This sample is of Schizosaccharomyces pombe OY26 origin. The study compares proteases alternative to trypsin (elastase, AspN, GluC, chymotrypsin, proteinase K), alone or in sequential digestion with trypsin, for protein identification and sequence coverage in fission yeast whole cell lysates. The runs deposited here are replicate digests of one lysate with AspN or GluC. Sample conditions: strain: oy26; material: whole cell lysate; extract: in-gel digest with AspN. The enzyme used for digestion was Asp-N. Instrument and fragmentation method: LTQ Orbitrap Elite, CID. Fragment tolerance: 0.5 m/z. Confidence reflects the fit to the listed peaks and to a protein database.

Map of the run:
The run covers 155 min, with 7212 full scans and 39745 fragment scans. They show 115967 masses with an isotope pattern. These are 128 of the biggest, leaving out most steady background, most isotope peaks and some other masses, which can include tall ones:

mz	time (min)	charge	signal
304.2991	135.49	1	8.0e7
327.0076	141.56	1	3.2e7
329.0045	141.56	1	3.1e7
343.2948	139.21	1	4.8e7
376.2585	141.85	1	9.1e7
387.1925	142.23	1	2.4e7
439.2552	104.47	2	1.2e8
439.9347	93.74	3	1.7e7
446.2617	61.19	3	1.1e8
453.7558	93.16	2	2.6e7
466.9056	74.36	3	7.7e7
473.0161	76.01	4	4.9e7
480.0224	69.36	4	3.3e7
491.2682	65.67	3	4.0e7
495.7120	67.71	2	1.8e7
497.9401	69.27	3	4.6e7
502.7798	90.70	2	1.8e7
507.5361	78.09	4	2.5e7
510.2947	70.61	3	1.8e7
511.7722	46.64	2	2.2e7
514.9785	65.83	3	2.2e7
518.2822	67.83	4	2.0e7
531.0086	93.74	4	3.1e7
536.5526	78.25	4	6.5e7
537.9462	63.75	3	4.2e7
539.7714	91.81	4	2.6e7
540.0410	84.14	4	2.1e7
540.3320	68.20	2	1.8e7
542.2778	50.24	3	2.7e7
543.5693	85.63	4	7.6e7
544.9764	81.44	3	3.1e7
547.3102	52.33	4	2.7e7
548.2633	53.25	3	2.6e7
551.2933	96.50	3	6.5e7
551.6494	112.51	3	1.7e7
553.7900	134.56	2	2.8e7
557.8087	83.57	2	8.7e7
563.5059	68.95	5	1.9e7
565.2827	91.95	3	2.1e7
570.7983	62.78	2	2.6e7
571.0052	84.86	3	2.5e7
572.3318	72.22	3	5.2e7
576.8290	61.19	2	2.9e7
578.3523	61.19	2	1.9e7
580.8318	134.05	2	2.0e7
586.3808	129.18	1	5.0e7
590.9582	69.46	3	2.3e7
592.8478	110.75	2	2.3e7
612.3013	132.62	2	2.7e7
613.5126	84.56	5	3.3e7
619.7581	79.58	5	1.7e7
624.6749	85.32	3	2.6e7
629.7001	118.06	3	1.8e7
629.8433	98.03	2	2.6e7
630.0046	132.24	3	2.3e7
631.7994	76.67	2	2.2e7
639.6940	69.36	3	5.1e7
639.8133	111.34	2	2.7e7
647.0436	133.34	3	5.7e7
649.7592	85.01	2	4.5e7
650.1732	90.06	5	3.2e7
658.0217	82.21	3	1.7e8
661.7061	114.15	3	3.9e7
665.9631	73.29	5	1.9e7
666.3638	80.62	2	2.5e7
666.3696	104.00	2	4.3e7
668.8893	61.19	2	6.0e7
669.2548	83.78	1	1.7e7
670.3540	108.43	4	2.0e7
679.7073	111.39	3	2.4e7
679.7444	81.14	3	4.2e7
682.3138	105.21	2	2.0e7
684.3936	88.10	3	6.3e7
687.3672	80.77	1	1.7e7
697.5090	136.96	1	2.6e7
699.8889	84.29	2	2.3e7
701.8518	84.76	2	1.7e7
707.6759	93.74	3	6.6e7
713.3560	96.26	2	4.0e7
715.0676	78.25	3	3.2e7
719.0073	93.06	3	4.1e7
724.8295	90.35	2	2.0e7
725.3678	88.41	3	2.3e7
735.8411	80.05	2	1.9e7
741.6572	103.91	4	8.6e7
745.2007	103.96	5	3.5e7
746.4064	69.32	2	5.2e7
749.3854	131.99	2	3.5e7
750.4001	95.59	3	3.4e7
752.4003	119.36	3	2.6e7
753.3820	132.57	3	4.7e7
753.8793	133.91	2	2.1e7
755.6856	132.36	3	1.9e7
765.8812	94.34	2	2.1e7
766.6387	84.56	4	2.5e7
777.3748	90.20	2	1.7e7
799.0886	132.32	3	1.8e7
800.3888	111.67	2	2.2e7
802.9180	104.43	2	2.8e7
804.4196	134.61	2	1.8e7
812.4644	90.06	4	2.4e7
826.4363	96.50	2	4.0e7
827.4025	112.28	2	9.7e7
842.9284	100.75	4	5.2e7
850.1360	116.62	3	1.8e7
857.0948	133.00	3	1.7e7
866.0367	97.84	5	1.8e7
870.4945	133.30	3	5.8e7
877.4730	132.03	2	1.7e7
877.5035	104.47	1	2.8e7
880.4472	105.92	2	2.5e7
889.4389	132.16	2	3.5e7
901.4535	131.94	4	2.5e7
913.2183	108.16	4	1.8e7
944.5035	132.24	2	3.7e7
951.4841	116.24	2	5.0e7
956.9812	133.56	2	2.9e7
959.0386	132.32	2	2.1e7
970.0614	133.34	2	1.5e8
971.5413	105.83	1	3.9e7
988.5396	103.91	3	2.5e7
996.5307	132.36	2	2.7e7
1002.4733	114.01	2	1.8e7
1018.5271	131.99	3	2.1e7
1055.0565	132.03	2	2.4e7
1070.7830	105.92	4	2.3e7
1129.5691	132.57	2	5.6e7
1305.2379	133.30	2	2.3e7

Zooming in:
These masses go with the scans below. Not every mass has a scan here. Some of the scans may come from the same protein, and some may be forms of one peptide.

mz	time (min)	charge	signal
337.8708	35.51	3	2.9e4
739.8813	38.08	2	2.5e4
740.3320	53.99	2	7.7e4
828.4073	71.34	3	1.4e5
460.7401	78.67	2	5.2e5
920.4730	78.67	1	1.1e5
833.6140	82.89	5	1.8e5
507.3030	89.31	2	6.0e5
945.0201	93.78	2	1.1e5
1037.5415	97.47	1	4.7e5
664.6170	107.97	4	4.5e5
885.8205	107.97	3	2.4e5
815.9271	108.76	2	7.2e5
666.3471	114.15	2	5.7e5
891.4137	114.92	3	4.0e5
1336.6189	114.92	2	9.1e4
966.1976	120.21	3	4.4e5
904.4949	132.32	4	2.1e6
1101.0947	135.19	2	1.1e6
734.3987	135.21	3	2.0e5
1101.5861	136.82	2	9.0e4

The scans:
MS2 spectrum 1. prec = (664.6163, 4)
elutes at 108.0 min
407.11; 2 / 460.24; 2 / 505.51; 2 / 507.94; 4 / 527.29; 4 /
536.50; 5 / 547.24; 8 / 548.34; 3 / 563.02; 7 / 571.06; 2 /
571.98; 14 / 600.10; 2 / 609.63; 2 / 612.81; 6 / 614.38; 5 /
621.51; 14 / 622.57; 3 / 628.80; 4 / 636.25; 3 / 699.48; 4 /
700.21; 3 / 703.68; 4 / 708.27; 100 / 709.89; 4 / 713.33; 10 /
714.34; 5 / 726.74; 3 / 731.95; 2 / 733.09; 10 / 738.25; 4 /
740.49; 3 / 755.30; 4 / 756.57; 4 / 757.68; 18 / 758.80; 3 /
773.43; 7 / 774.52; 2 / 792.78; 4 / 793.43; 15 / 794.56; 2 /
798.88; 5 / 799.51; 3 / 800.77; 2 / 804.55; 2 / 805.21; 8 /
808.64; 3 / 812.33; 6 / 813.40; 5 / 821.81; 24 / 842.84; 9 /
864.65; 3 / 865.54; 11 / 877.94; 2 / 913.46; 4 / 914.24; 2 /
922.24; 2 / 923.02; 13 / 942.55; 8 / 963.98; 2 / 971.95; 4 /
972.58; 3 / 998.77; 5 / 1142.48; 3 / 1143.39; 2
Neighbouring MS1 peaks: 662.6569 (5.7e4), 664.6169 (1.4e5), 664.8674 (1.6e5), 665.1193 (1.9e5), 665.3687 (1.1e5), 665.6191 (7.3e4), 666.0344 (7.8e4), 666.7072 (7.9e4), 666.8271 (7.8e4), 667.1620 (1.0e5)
Peptide candidates:
1. DQTRIVVDSGAVPRFIQLLSSPEK | almost certain
From: Importin subunit alpha-2 (imp1, O94374)
Labelled peaks: 460.24 (y4), 547.24 (y5), 548.34 (y5 13C), 571.98 (b11++), 614.38 (b5), 621.51 (b12++), 708.27 (y12++), 713.33 (b6), 714.34 (b6 13C), 733.09 (b20+++), 757.68 (y13++), 773.43 (y7), 774.52 (y7 13C), 793.43 (y14++), 821.81 (y15++ or b15++), 877.94 (b16++), 1142.48 (b11), 1143.39 (b11 13C)

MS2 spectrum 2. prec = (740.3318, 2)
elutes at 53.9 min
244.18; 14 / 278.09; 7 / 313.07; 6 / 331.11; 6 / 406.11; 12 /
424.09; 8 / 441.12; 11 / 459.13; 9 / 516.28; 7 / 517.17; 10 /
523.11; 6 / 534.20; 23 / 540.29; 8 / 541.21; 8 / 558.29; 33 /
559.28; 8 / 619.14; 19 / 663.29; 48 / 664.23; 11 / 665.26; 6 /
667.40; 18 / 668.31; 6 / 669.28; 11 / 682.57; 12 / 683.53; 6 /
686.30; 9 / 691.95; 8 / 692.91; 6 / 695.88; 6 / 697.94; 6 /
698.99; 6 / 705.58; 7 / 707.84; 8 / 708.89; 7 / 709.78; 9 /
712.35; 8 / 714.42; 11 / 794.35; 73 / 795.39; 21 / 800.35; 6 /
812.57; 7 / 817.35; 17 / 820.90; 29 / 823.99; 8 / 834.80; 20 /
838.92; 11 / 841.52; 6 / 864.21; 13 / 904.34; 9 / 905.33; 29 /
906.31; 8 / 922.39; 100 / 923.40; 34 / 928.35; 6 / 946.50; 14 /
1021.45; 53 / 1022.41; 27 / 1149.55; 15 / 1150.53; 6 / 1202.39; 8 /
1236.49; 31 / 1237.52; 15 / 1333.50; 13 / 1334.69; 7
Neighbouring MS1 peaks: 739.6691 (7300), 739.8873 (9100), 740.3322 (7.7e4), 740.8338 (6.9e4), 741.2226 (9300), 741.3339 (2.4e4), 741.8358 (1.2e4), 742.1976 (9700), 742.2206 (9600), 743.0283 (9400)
Peptide candidates:
1. DQSQVQMEQQMK | almost certain
From: Importin subunit alpha-2 (imp1, O94374)
Labelled peaks: 244.18 (b2), 278.09 (y2), 313.07 (b3-H2O), 331.11 (b3), 406.11 (y3), 441.12 (b4-H2O), 459.13 (b4), 516.28 (y4-H2O), 517.17 (y4-NH3), 534.20 (y4), 540.29 (b5-H2O), 541.21 (b5-NH3), 558.29 (b5), 559.28 (b5 13C), 663.29 (y5), 664.23 (y5 13C), 669.28 (b6-NH3), 686.30 (b6), 794.35 (y6), 795.39 (y6 13C), 800.35 (b7-NH3), 817.35 (b7), 904.34 (y7-H2O), 905.33 (y7-NH3), 906.31 (y7-NH3 13C), 922.39 (y7), 923.40 (y7 13C), 928.35 (b8-H2O), 946.50 (b8), 1021.45 (y8), 1022.41 (y8 13C), 1149.55 (y9), 1150.53 (y9 13C), 1202.39 (b10), 1236.49 (y10), 1237.52 (y10 13C), 1333.50 (b11), 1334.69 (b11 13C)

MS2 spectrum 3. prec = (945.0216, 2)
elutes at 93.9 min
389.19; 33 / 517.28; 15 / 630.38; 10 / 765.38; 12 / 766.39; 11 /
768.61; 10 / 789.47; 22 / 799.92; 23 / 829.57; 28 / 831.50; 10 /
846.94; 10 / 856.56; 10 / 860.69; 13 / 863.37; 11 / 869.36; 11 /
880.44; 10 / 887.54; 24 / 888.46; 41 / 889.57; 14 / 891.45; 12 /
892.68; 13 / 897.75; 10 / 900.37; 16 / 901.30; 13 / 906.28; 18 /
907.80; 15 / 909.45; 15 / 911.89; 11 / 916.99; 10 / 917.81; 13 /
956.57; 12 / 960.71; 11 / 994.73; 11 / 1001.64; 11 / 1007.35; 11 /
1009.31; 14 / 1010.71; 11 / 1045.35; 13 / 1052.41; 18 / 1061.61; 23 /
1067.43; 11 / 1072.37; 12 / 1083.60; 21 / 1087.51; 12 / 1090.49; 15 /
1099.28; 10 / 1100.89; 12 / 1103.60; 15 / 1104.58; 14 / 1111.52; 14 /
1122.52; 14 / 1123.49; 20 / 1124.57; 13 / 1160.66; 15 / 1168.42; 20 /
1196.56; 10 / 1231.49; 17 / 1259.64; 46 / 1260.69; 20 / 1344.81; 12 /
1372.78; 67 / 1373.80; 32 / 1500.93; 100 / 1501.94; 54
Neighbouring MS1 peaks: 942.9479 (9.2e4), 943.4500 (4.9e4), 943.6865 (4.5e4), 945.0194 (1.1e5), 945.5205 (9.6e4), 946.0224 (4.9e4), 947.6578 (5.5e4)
Peptide candidates:
1. DQIRYLVSQGVIKPLC(cam) | almost certain
From: Importin subunit alpha-2 (imp1, O94374)
Labelled peaks: 389.19 (y3), 517.28 (y4), 630.38 (y5), 789.47 (b6), 887.54 (y15++), 888.46 (b7), 889.57 (b7 13C), 1001.64 (y9), 1083.60 (y10-NH3), 1103.60 (b9), 1160.66 (b10), 1259.64 (b11), 1260.69 (b11 13C), 1344.81 (a12), 1372.78 (b12), 1373.80 (b12 13C), 1500.93 (b13), 1501.94 (b13 13C)

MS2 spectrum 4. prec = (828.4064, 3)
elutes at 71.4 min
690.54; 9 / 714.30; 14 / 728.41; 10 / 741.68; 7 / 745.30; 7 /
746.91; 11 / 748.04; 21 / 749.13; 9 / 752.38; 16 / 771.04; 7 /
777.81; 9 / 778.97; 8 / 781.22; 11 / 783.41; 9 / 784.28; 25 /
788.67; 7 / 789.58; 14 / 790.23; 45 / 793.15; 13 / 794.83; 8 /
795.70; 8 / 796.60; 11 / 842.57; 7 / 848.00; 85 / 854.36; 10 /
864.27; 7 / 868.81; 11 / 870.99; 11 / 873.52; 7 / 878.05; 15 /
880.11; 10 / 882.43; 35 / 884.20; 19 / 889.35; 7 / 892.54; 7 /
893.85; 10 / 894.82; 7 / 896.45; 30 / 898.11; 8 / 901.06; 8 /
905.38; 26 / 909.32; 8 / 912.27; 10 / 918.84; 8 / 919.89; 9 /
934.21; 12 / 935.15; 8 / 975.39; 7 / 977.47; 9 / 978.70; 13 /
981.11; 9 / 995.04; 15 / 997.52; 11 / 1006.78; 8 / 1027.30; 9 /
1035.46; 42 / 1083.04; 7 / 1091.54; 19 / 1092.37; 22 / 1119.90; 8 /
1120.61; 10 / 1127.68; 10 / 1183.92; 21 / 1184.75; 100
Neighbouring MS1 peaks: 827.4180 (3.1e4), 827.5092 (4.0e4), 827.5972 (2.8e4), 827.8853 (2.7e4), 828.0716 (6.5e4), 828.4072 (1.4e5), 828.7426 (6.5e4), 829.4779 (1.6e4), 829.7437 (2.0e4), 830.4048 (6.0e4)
Peptide candidates:
1. DYKTKKEAC(cam)WAISNATSGGLGQP with an M+1 precursor | almost certain
From: Importin subunit alpha-2 (imp1, O94374)
Labelled peaks: 748.04 (b12++), 884.20 (b15++), 1006.78 (b18++), 1035.46 (b19++), 1091.54 (b20++)

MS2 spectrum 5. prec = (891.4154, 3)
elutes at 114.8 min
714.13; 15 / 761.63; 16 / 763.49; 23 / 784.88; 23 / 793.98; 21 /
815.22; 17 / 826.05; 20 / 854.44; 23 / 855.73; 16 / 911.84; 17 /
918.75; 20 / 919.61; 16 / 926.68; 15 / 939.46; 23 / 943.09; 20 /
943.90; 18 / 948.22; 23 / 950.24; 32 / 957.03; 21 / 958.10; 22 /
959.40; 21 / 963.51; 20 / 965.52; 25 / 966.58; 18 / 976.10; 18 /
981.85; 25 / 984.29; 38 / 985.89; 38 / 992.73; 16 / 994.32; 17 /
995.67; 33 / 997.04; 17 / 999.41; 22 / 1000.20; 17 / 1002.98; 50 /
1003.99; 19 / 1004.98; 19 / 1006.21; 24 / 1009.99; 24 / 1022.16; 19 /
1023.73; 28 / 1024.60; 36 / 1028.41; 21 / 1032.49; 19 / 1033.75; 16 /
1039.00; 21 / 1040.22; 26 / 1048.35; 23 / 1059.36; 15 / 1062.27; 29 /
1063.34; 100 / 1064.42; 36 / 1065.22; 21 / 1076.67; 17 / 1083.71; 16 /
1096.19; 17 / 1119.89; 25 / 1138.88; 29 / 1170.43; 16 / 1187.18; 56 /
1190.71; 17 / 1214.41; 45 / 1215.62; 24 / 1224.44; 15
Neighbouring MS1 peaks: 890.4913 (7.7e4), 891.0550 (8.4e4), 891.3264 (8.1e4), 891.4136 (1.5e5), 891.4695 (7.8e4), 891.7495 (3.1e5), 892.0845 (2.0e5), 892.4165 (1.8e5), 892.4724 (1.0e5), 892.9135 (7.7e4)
Peptide candidates:
1. DLAPETENGAFTFGNGPQAQGEFKF | highly likely
From: Importin subunit alpha-2 (imp1, O94374)
Labelled peaks: 714.13 (y13++), 959.40 (b19++ or y18++), 1023.73 (y19++ or b20++), 1187.18 (y22++)

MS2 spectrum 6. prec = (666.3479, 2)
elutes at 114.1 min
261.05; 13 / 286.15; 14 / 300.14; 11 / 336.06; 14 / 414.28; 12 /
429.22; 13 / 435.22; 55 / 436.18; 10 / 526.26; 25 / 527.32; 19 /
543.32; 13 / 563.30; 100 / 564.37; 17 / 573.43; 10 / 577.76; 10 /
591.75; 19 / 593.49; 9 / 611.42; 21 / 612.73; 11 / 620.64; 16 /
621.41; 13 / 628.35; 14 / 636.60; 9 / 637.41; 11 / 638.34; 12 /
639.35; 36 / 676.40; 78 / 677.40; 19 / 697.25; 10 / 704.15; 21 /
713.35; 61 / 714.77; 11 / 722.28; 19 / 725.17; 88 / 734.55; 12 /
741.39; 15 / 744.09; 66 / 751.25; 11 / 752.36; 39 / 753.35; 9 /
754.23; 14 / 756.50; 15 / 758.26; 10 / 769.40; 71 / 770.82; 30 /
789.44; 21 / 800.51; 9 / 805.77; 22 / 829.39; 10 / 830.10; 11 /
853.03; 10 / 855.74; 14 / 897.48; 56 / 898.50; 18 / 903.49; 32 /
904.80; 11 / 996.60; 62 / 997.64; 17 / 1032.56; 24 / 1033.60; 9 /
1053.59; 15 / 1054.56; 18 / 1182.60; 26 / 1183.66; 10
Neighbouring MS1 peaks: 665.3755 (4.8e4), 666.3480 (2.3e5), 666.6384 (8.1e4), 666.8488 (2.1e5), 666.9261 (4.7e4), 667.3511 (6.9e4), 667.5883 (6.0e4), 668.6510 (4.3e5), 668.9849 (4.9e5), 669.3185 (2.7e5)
Peptide candidates:
1. DAIENILKVGEM | almost certain
From: Importin subunit alpha-2 (imp1, O94374)
Labelled peaks: 261.05 (y2-H2O), 300.14 (b3), 336.06 (y3), 429.22 (b4), 435.22 (y4), 436.18 (y4 13C), 526.26 (b5-NH3), 543.32 (b5), 563.30 (y5), 564.37 (y5 13C), 573.43 (y10++), 628.35 (a6), 638.34 (b6-H2O), 676.40 (y6), 677.40 (y6 13C), 741.39 (a7), 752.36 (b7-NH3), 753.35 (b7-NH3 13C), 769.40 (b7), 789.44 (y7), 897.48 (b8), 898.50 (b8 13C), 903.49 (y8), 996.60 (b9), 997.64 (b9 13C), 1032.56 (y9), 1033.60 (y9 13C), 1053.59 (b10), 1182.60 (b11), 1183.66 (b11 13C)

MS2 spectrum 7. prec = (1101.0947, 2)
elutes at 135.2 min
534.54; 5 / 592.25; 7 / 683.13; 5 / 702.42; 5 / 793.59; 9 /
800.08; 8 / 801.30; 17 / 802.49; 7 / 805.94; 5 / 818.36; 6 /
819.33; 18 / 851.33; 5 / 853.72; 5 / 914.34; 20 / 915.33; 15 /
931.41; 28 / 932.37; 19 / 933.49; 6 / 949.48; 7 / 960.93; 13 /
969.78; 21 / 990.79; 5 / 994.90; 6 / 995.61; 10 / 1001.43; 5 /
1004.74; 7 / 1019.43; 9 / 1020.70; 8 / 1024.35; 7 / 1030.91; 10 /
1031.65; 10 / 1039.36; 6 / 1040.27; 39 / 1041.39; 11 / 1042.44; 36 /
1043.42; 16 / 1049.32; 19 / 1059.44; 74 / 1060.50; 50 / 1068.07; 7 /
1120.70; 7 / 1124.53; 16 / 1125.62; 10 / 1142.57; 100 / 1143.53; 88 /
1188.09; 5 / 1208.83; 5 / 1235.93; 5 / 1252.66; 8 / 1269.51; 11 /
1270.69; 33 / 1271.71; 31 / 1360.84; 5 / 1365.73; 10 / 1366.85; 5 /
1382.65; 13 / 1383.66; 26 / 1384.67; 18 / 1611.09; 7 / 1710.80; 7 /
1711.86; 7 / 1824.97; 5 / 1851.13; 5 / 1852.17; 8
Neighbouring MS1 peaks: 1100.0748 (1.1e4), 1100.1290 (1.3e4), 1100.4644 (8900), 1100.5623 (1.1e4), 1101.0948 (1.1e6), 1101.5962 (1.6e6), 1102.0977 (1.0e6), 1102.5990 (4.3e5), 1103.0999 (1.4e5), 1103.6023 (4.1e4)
Peptide candidates:
1. DYVLGNGVLQPLLNILQSSAS | highly likely
From: Importin subunit alpha-2 (imp1, O94374)
Labelled peaks: 592.25 (y6), 801.30 (b8-NH3 or y8-H2O), 818.36 (b8), 819.33 (y8), 914.34 (b9-NH3), 931.41 (b9), 932.37 (y9), 933.49 (y9 13C), 1042.44 (b10-NH3), 1043.42 (b10-NH3 13C), 1059.44 (b10), 1060.50 (b10 13C), 1124.53 (y11-H2O), 1125.62 (y11-H2O 13C), 1142.57 (y11), 1143.53 (y11 13C), 1252.66 (b12-NH3 or y12-H2O), 1269.51 (b12), 1270.69 (y12), 1271.71 (y12 13C), 1365.73 (y13-H2O or b13-NH3), 1382.65 (b13), 1383.66 (y13), 1384.67 (y13 13C), 1710.80 (y17), 1711.86 (y17 13C), 1851.13 (b17)

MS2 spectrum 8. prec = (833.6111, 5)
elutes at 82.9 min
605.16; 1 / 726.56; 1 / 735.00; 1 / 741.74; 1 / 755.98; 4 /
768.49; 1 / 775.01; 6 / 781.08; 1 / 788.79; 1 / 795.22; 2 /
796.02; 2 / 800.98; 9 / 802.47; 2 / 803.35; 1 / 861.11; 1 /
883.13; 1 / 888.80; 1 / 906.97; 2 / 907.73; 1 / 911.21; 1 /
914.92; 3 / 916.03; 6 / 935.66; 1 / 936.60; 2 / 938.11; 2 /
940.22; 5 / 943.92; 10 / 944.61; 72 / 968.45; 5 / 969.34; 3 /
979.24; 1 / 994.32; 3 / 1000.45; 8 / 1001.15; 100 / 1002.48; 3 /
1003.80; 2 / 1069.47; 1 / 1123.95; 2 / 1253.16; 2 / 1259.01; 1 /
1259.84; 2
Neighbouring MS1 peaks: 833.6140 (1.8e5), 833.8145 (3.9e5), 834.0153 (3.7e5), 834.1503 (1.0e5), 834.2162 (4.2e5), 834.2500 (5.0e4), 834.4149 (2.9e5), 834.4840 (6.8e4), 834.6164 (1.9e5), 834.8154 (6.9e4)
Peptide candidates: none found

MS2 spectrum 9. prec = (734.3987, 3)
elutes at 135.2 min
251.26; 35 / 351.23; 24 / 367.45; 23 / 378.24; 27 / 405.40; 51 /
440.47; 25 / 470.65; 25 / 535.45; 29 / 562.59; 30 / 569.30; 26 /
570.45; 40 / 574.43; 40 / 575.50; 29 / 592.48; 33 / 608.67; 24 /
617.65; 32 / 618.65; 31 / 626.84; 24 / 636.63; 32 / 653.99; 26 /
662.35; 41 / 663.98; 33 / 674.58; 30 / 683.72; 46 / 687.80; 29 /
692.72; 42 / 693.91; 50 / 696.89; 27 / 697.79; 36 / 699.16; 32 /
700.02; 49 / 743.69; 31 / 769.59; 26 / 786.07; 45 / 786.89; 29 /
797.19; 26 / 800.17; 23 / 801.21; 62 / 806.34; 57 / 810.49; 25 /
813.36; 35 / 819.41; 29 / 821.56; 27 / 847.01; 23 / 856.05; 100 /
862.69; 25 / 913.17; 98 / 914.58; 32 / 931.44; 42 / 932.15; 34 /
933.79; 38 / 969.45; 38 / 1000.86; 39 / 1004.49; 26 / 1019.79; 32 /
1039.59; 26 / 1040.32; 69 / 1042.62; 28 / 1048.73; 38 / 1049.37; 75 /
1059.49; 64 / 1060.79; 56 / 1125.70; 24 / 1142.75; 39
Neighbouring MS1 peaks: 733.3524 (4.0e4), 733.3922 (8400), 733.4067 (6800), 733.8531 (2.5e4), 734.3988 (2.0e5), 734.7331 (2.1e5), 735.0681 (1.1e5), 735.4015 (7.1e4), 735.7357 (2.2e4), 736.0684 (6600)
Same neutral mass as scan 7, at another charge and at about the same time. The peaks in common include that scan's b9, b10, y6, y8 and y11.
Peptide candidates:
1. DYVLGNGVLQPLLNILQSSAS | highly likely
From: Importin subunit alpha-2 (imp1, O94374)
Labelled peaks: 351.23 (y4), 378.24 (b3), 592.48 (y6), 662.35 (b6), 819.41 (y8), 931.44 (b9), 969.45 (b18++), 1039.59 (b20-H2O++), 1048.73 (b20++), 1059.49 (b10), 1142.75 (y11)

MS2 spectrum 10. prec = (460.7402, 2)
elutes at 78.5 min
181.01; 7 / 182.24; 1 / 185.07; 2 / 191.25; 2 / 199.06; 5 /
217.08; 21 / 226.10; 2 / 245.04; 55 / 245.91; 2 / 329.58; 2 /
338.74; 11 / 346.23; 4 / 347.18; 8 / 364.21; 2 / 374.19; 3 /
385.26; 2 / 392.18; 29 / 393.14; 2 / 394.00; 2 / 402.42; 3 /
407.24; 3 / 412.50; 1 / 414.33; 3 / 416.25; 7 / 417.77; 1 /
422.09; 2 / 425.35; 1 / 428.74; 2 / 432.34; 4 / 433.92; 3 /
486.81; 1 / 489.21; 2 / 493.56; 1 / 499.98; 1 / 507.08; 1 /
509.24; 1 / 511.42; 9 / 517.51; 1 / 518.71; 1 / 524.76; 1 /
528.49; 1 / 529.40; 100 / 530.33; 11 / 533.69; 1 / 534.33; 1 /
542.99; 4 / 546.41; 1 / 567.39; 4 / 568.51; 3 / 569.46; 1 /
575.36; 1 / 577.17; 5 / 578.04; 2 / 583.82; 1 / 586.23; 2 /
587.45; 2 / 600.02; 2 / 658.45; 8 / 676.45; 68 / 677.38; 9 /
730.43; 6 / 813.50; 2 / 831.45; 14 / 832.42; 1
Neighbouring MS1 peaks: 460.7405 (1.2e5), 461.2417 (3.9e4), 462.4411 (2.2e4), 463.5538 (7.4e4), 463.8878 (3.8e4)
Peptide candidates:
1. DEFPKLTA | almost certain
From: Importin subunit alpha-2 (imp1, O94374)
Labelled peaks: 191.25 (y2), 217.08 (a2), 245.04 (b2), 338.74 (y6++), 364.21 (a3), 374.19 (b3-H2O), 392.18 (b3), 393.14 (b3 13C), 414.33 (y4-H2O), 432.34 (y4), 489.21 (b4), 511.42 (y5-H2O), 529.40 (y5), 530.33 (y5 13C), 658.45 (y6-H2O), 676.45 (y6), 677.38 (y6 13C), 730.43 (b6), 813.50 (b7-H2O), 831.45 (b7), 832.42 (b7 13C)

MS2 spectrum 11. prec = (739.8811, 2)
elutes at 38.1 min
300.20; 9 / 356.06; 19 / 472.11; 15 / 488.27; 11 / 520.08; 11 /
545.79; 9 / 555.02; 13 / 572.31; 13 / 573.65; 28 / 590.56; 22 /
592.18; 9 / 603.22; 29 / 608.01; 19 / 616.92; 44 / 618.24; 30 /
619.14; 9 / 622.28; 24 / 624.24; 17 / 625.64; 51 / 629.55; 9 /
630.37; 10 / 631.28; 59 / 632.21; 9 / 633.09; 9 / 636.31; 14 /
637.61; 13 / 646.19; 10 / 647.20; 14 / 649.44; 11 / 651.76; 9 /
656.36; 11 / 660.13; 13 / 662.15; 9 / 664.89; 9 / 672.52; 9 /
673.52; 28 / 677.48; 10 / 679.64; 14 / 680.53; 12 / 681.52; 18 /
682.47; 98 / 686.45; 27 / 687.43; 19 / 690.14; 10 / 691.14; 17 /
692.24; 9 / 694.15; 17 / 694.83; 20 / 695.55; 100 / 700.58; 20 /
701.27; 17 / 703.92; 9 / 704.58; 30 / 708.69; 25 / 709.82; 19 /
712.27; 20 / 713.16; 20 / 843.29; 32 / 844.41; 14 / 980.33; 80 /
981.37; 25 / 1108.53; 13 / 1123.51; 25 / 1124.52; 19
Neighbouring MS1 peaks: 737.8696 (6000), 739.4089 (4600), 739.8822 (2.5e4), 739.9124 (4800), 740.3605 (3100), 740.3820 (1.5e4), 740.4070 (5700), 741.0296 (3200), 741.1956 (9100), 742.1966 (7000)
Peptide candidates:
1. DALAKHMRTVHEA | almost certain
From: INO80 complex subunit 1 (iec1, Q9UTM0)
Labelled peaks: 300.20 (b3), 356.06 (y3), 618.24 (b6-H2O), 619.14 (b6-H2O 13C), 631.28 (b11++), 636.31 (b6), 682.47 (y12++), 695.55 (b12++), 712.27 (y6), 843.29 (y7), 844.41 (y7 13C), 980.33 (y8), 981.37 (y8 13C), 1108.53 (y9), 1123.51 (b10), 1124.52 (b10 13C)

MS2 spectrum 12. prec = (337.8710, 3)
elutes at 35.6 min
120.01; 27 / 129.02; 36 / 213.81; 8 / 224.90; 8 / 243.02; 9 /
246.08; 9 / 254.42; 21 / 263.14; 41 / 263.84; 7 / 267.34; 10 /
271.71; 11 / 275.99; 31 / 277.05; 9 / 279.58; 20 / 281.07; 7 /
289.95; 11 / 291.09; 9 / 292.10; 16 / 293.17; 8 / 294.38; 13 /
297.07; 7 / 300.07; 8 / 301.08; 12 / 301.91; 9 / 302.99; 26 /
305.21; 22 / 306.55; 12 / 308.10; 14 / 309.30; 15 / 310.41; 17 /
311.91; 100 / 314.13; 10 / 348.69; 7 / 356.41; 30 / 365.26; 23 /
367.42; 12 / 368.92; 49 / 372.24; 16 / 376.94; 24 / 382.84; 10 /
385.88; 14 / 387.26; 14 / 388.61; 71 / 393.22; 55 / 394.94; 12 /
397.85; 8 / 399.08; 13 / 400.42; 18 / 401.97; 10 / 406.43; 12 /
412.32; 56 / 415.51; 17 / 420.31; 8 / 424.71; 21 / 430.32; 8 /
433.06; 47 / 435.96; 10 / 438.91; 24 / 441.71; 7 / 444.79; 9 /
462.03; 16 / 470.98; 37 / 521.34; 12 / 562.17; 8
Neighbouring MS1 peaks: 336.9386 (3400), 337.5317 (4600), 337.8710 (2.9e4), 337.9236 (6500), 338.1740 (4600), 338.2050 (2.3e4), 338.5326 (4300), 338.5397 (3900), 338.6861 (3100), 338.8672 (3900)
Peptide candidates:
1. FKSKGVFKA | almost certain
From: Importin subunit alpha-2 (imp1, O94374)
Labelled peaks: 275.99 (b2), 365.26 (y3), 368.92 (y7++), 397.85 (b7++), 433.06 (y8++), 462.03 (b8++), 521.34 (y5)

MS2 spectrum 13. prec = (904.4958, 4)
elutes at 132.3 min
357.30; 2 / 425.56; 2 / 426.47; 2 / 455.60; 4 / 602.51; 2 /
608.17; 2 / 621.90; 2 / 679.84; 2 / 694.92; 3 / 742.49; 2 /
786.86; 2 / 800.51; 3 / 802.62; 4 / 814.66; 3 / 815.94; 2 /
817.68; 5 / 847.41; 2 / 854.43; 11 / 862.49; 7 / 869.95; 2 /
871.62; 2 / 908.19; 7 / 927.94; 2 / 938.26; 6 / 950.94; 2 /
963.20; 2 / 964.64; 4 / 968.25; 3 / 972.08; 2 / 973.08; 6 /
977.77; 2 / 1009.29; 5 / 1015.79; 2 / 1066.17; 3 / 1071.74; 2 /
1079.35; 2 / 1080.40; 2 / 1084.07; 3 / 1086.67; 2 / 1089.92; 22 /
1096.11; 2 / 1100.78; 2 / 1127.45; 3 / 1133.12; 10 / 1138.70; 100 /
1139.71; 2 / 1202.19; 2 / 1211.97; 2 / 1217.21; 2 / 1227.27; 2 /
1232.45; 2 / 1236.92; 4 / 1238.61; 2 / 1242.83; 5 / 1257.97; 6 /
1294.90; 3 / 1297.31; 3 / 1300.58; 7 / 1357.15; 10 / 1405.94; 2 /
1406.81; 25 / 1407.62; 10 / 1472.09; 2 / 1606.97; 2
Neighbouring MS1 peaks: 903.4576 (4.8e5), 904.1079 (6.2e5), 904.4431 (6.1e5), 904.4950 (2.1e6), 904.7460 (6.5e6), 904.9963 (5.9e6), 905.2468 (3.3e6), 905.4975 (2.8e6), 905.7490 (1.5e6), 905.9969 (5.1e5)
Peptide candidates:
1. DQTRQC(cam)LLNLQEVLTEAGSSLNKIVKVNIFLA | more likely than not
From: Protein mmf1, mitochondrial (mmf1, O43003), if the peptide is right
Labelled peaks: 621.90 (b10++), 1009.29 (y19++), 1138.70 (b30+++), 1357.15 (y25++ or b24++)

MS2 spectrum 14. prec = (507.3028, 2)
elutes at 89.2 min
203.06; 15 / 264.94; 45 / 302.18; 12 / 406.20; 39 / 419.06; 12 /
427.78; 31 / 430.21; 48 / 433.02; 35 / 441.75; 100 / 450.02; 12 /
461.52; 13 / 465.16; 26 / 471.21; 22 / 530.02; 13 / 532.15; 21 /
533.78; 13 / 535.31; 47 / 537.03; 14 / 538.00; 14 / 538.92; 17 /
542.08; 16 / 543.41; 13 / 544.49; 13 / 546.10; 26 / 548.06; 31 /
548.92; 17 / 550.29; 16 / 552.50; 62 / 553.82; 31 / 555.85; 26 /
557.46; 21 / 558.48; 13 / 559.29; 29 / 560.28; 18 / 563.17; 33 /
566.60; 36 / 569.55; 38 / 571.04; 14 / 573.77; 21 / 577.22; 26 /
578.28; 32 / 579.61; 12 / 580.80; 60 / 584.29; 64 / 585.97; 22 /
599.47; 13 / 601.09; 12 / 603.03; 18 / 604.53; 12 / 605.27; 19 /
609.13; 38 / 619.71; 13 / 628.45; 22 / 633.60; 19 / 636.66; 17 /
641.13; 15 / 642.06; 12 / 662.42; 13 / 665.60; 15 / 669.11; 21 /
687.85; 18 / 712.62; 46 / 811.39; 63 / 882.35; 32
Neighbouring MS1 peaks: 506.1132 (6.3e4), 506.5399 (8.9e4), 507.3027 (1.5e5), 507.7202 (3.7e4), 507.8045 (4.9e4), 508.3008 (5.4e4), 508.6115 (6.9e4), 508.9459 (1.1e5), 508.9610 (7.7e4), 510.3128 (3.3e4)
Peptide candidates:
1. DNKIIQVAL | almost certain
From: Importin subunit alpha-2 (imp1, O94374) (or a close relative)
Labelled peaks: 203.06 (y2), 302.18 (y3), 406.20 (b7++), 430.21 (y4), 441.75 (b8++), 471.21 (b4), 543.41 (y5), 584.29 (b5), 811.39 (b7), 882.35 (b8)

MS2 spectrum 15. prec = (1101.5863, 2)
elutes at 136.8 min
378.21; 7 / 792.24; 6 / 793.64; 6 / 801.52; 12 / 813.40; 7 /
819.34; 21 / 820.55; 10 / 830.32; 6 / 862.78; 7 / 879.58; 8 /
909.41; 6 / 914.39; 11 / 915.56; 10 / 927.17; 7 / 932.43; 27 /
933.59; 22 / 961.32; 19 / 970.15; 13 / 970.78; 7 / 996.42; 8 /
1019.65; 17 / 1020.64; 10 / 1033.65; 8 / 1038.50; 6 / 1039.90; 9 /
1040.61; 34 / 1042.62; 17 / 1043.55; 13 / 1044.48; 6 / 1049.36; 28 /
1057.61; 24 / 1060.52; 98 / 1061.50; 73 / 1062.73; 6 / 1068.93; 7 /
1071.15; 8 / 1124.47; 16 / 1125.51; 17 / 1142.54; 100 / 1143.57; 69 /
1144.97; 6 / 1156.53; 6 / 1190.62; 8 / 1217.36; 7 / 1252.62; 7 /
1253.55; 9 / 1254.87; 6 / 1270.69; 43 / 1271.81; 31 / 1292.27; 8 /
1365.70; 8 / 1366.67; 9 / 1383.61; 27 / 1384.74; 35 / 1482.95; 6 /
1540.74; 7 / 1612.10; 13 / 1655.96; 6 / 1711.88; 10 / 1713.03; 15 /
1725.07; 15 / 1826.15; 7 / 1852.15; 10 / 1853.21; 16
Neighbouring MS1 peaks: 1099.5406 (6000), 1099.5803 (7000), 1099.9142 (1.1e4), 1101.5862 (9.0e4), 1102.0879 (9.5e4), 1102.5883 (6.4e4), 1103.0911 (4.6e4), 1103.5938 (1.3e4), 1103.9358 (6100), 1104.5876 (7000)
Against scan 7, the neutral mass is about 0.98 Da heavier. The peaks in common include scan 7's y8, y9 and y11.
Peptide candidates:
1. DYVLGNGVLQ(deam)PLLNILQSSAS | highly likely
From: Importin subunit alpha-2 (imp1, O94374)
Labelled peaks: 378.21 (b3), 819.34 (y8), 914.39 (b9-NH3), 932.43 (y9), 1042.62 (b10-H2O), 1043.55 (b10-H2O 13C), 1060.52 (b10), 1061.50 (b10 13C), 1125.51 (y11-NH3), 1142.54 (y11), 1143.57 (y11 13C), 1252.62 (b12-H2O), 1253.55 (b12-NH3), 1270.69 (b12), 1271.81 (b12 13C), 1365.70 (b13-H2O), 1366.67 (b13-NH3 or y13-H2O), 1383.61 (b13), 1384.74 (y13), 1540.74 (y15), 1711.88 (y17)

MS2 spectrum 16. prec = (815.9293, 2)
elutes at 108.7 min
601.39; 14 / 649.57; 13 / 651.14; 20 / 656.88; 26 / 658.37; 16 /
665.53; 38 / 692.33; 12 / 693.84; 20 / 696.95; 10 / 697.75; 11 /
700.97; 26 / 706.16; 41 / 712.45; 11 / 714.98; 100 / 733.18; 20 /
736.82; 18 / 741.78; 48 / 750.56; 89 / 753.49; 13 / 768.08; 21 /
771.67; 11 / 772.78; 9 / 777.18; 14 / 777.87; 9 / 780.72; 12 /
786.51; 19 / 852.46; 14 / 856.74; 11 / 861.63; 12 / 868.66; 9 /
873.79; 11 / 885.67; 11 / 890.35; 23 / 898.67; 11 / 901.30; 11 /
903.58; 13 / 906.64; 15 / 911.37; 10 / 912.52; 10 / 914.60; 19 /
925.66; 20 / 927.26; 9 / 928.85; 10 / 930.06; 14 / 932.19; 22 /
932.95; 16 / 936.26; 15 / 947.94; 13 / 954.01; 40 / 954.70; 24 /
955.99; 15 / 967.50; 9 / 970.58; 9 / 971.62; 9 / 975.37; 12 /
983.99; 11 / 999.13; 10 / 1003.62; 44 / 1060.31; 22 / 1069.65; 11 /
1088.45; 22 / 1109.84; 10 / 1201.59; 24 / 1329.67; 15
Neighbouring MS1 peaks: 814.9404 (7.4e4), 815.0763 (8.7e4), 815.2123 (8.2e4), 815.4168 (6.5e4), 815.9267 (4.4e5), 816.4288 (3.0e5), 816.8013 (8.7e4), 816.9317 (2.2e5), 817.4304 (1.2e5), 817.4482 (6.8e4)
Against scan 14, the neutral mass is about 617.25 Da heavier. Moved by the same mass, divided by the ion's charge: that scan's b4 to 1088.45 (b10 here), b5 to 1201.59 (b11 here), b7++ to 714.98 (b13++ here), b8++ to 750.56 (b14++ here).
Peptide candidates:
1. DMLNGSDNKIIQVAL | almost certain
From: Importin subunit alpha-2 (imp1, O94374)
Labelled peaks: 665.53 (b12++), 714.98 (b13++), 733.18 (b7), 750.56 (b14++), 898.67 (y8), 975.37 (b9), 1088.45 (b10), 1201.59 (b11), 1329.67 (b12)

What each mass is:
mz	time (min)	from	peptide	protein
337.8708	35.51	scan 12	FKSKGVFKA	imp1
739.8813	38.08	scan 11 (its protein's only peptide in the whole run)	DALAKHMRTVHEA	iec1 (rests on one peptide)
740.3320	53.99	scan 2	DQSQVQMEQQMK	imp1
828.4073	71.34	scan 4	DYKTKKEAC(cam)WAISNATSGGLGQP with an M+1 precursor	imp1
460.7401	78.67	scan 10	DEFPKLTA	imp1
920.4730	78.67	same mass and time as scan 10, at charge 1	DEFPKLTA	imp1
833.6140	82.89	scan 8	unknown	-
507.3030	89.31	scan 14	DNKIIQVAL	imp1 (or a close relative)
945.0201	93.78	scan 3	DQIRYLVSQGVIKPLC(cam)	imp1
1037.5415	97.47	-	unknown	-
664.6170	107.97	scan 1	DQTRIVVDSGAVPRFIQLLSSPEK	imp1
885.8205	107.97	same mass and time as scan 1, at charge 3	DQTRIVVDSGAVPRFIQLLSSPEK	imp1
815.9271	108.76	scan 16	DMLNGSDNKIIQVAL	imp1
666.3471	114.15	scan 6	DAIENILKVGEM	imp1
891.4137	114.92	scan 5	DLAPETENGAFTFGNGPQAQGEFKF	imp1
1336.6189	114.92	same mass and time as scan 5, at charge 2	DLAPETENGAFTFGNGPQAQGEFKF	imp1
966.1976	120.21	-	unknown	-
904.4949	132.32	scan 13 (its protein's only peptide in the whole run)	DQTRQC(cam)LLNLQEVLTEAGSSLNKIVKVNIFLA (uncertain)	mmf1, if the peptide is right (rests on one peptide)
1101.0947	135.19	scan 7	DYVLGNGVLQPLLNILQSSAS	imp1
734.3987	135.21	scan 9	DYVLGNGVLQPLLNILQSSAS	imp1
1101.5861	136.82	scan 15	DYVLGNGVLQ(deam)PLLNILQSSAS	imp1

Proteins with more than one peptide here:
- Scans 1, 2, 3, 4, 5, 6, 7, 9, 10, 12, 14, 15 and 16: 11 peptides of Importin subunit alpha-2 (imp1, O94374). These scans cover residues 13-21, 65-84, 153-176, 198-218, 387-452 and 508-532 of its 539 residues. 1 of the peptides could also come from a close relative.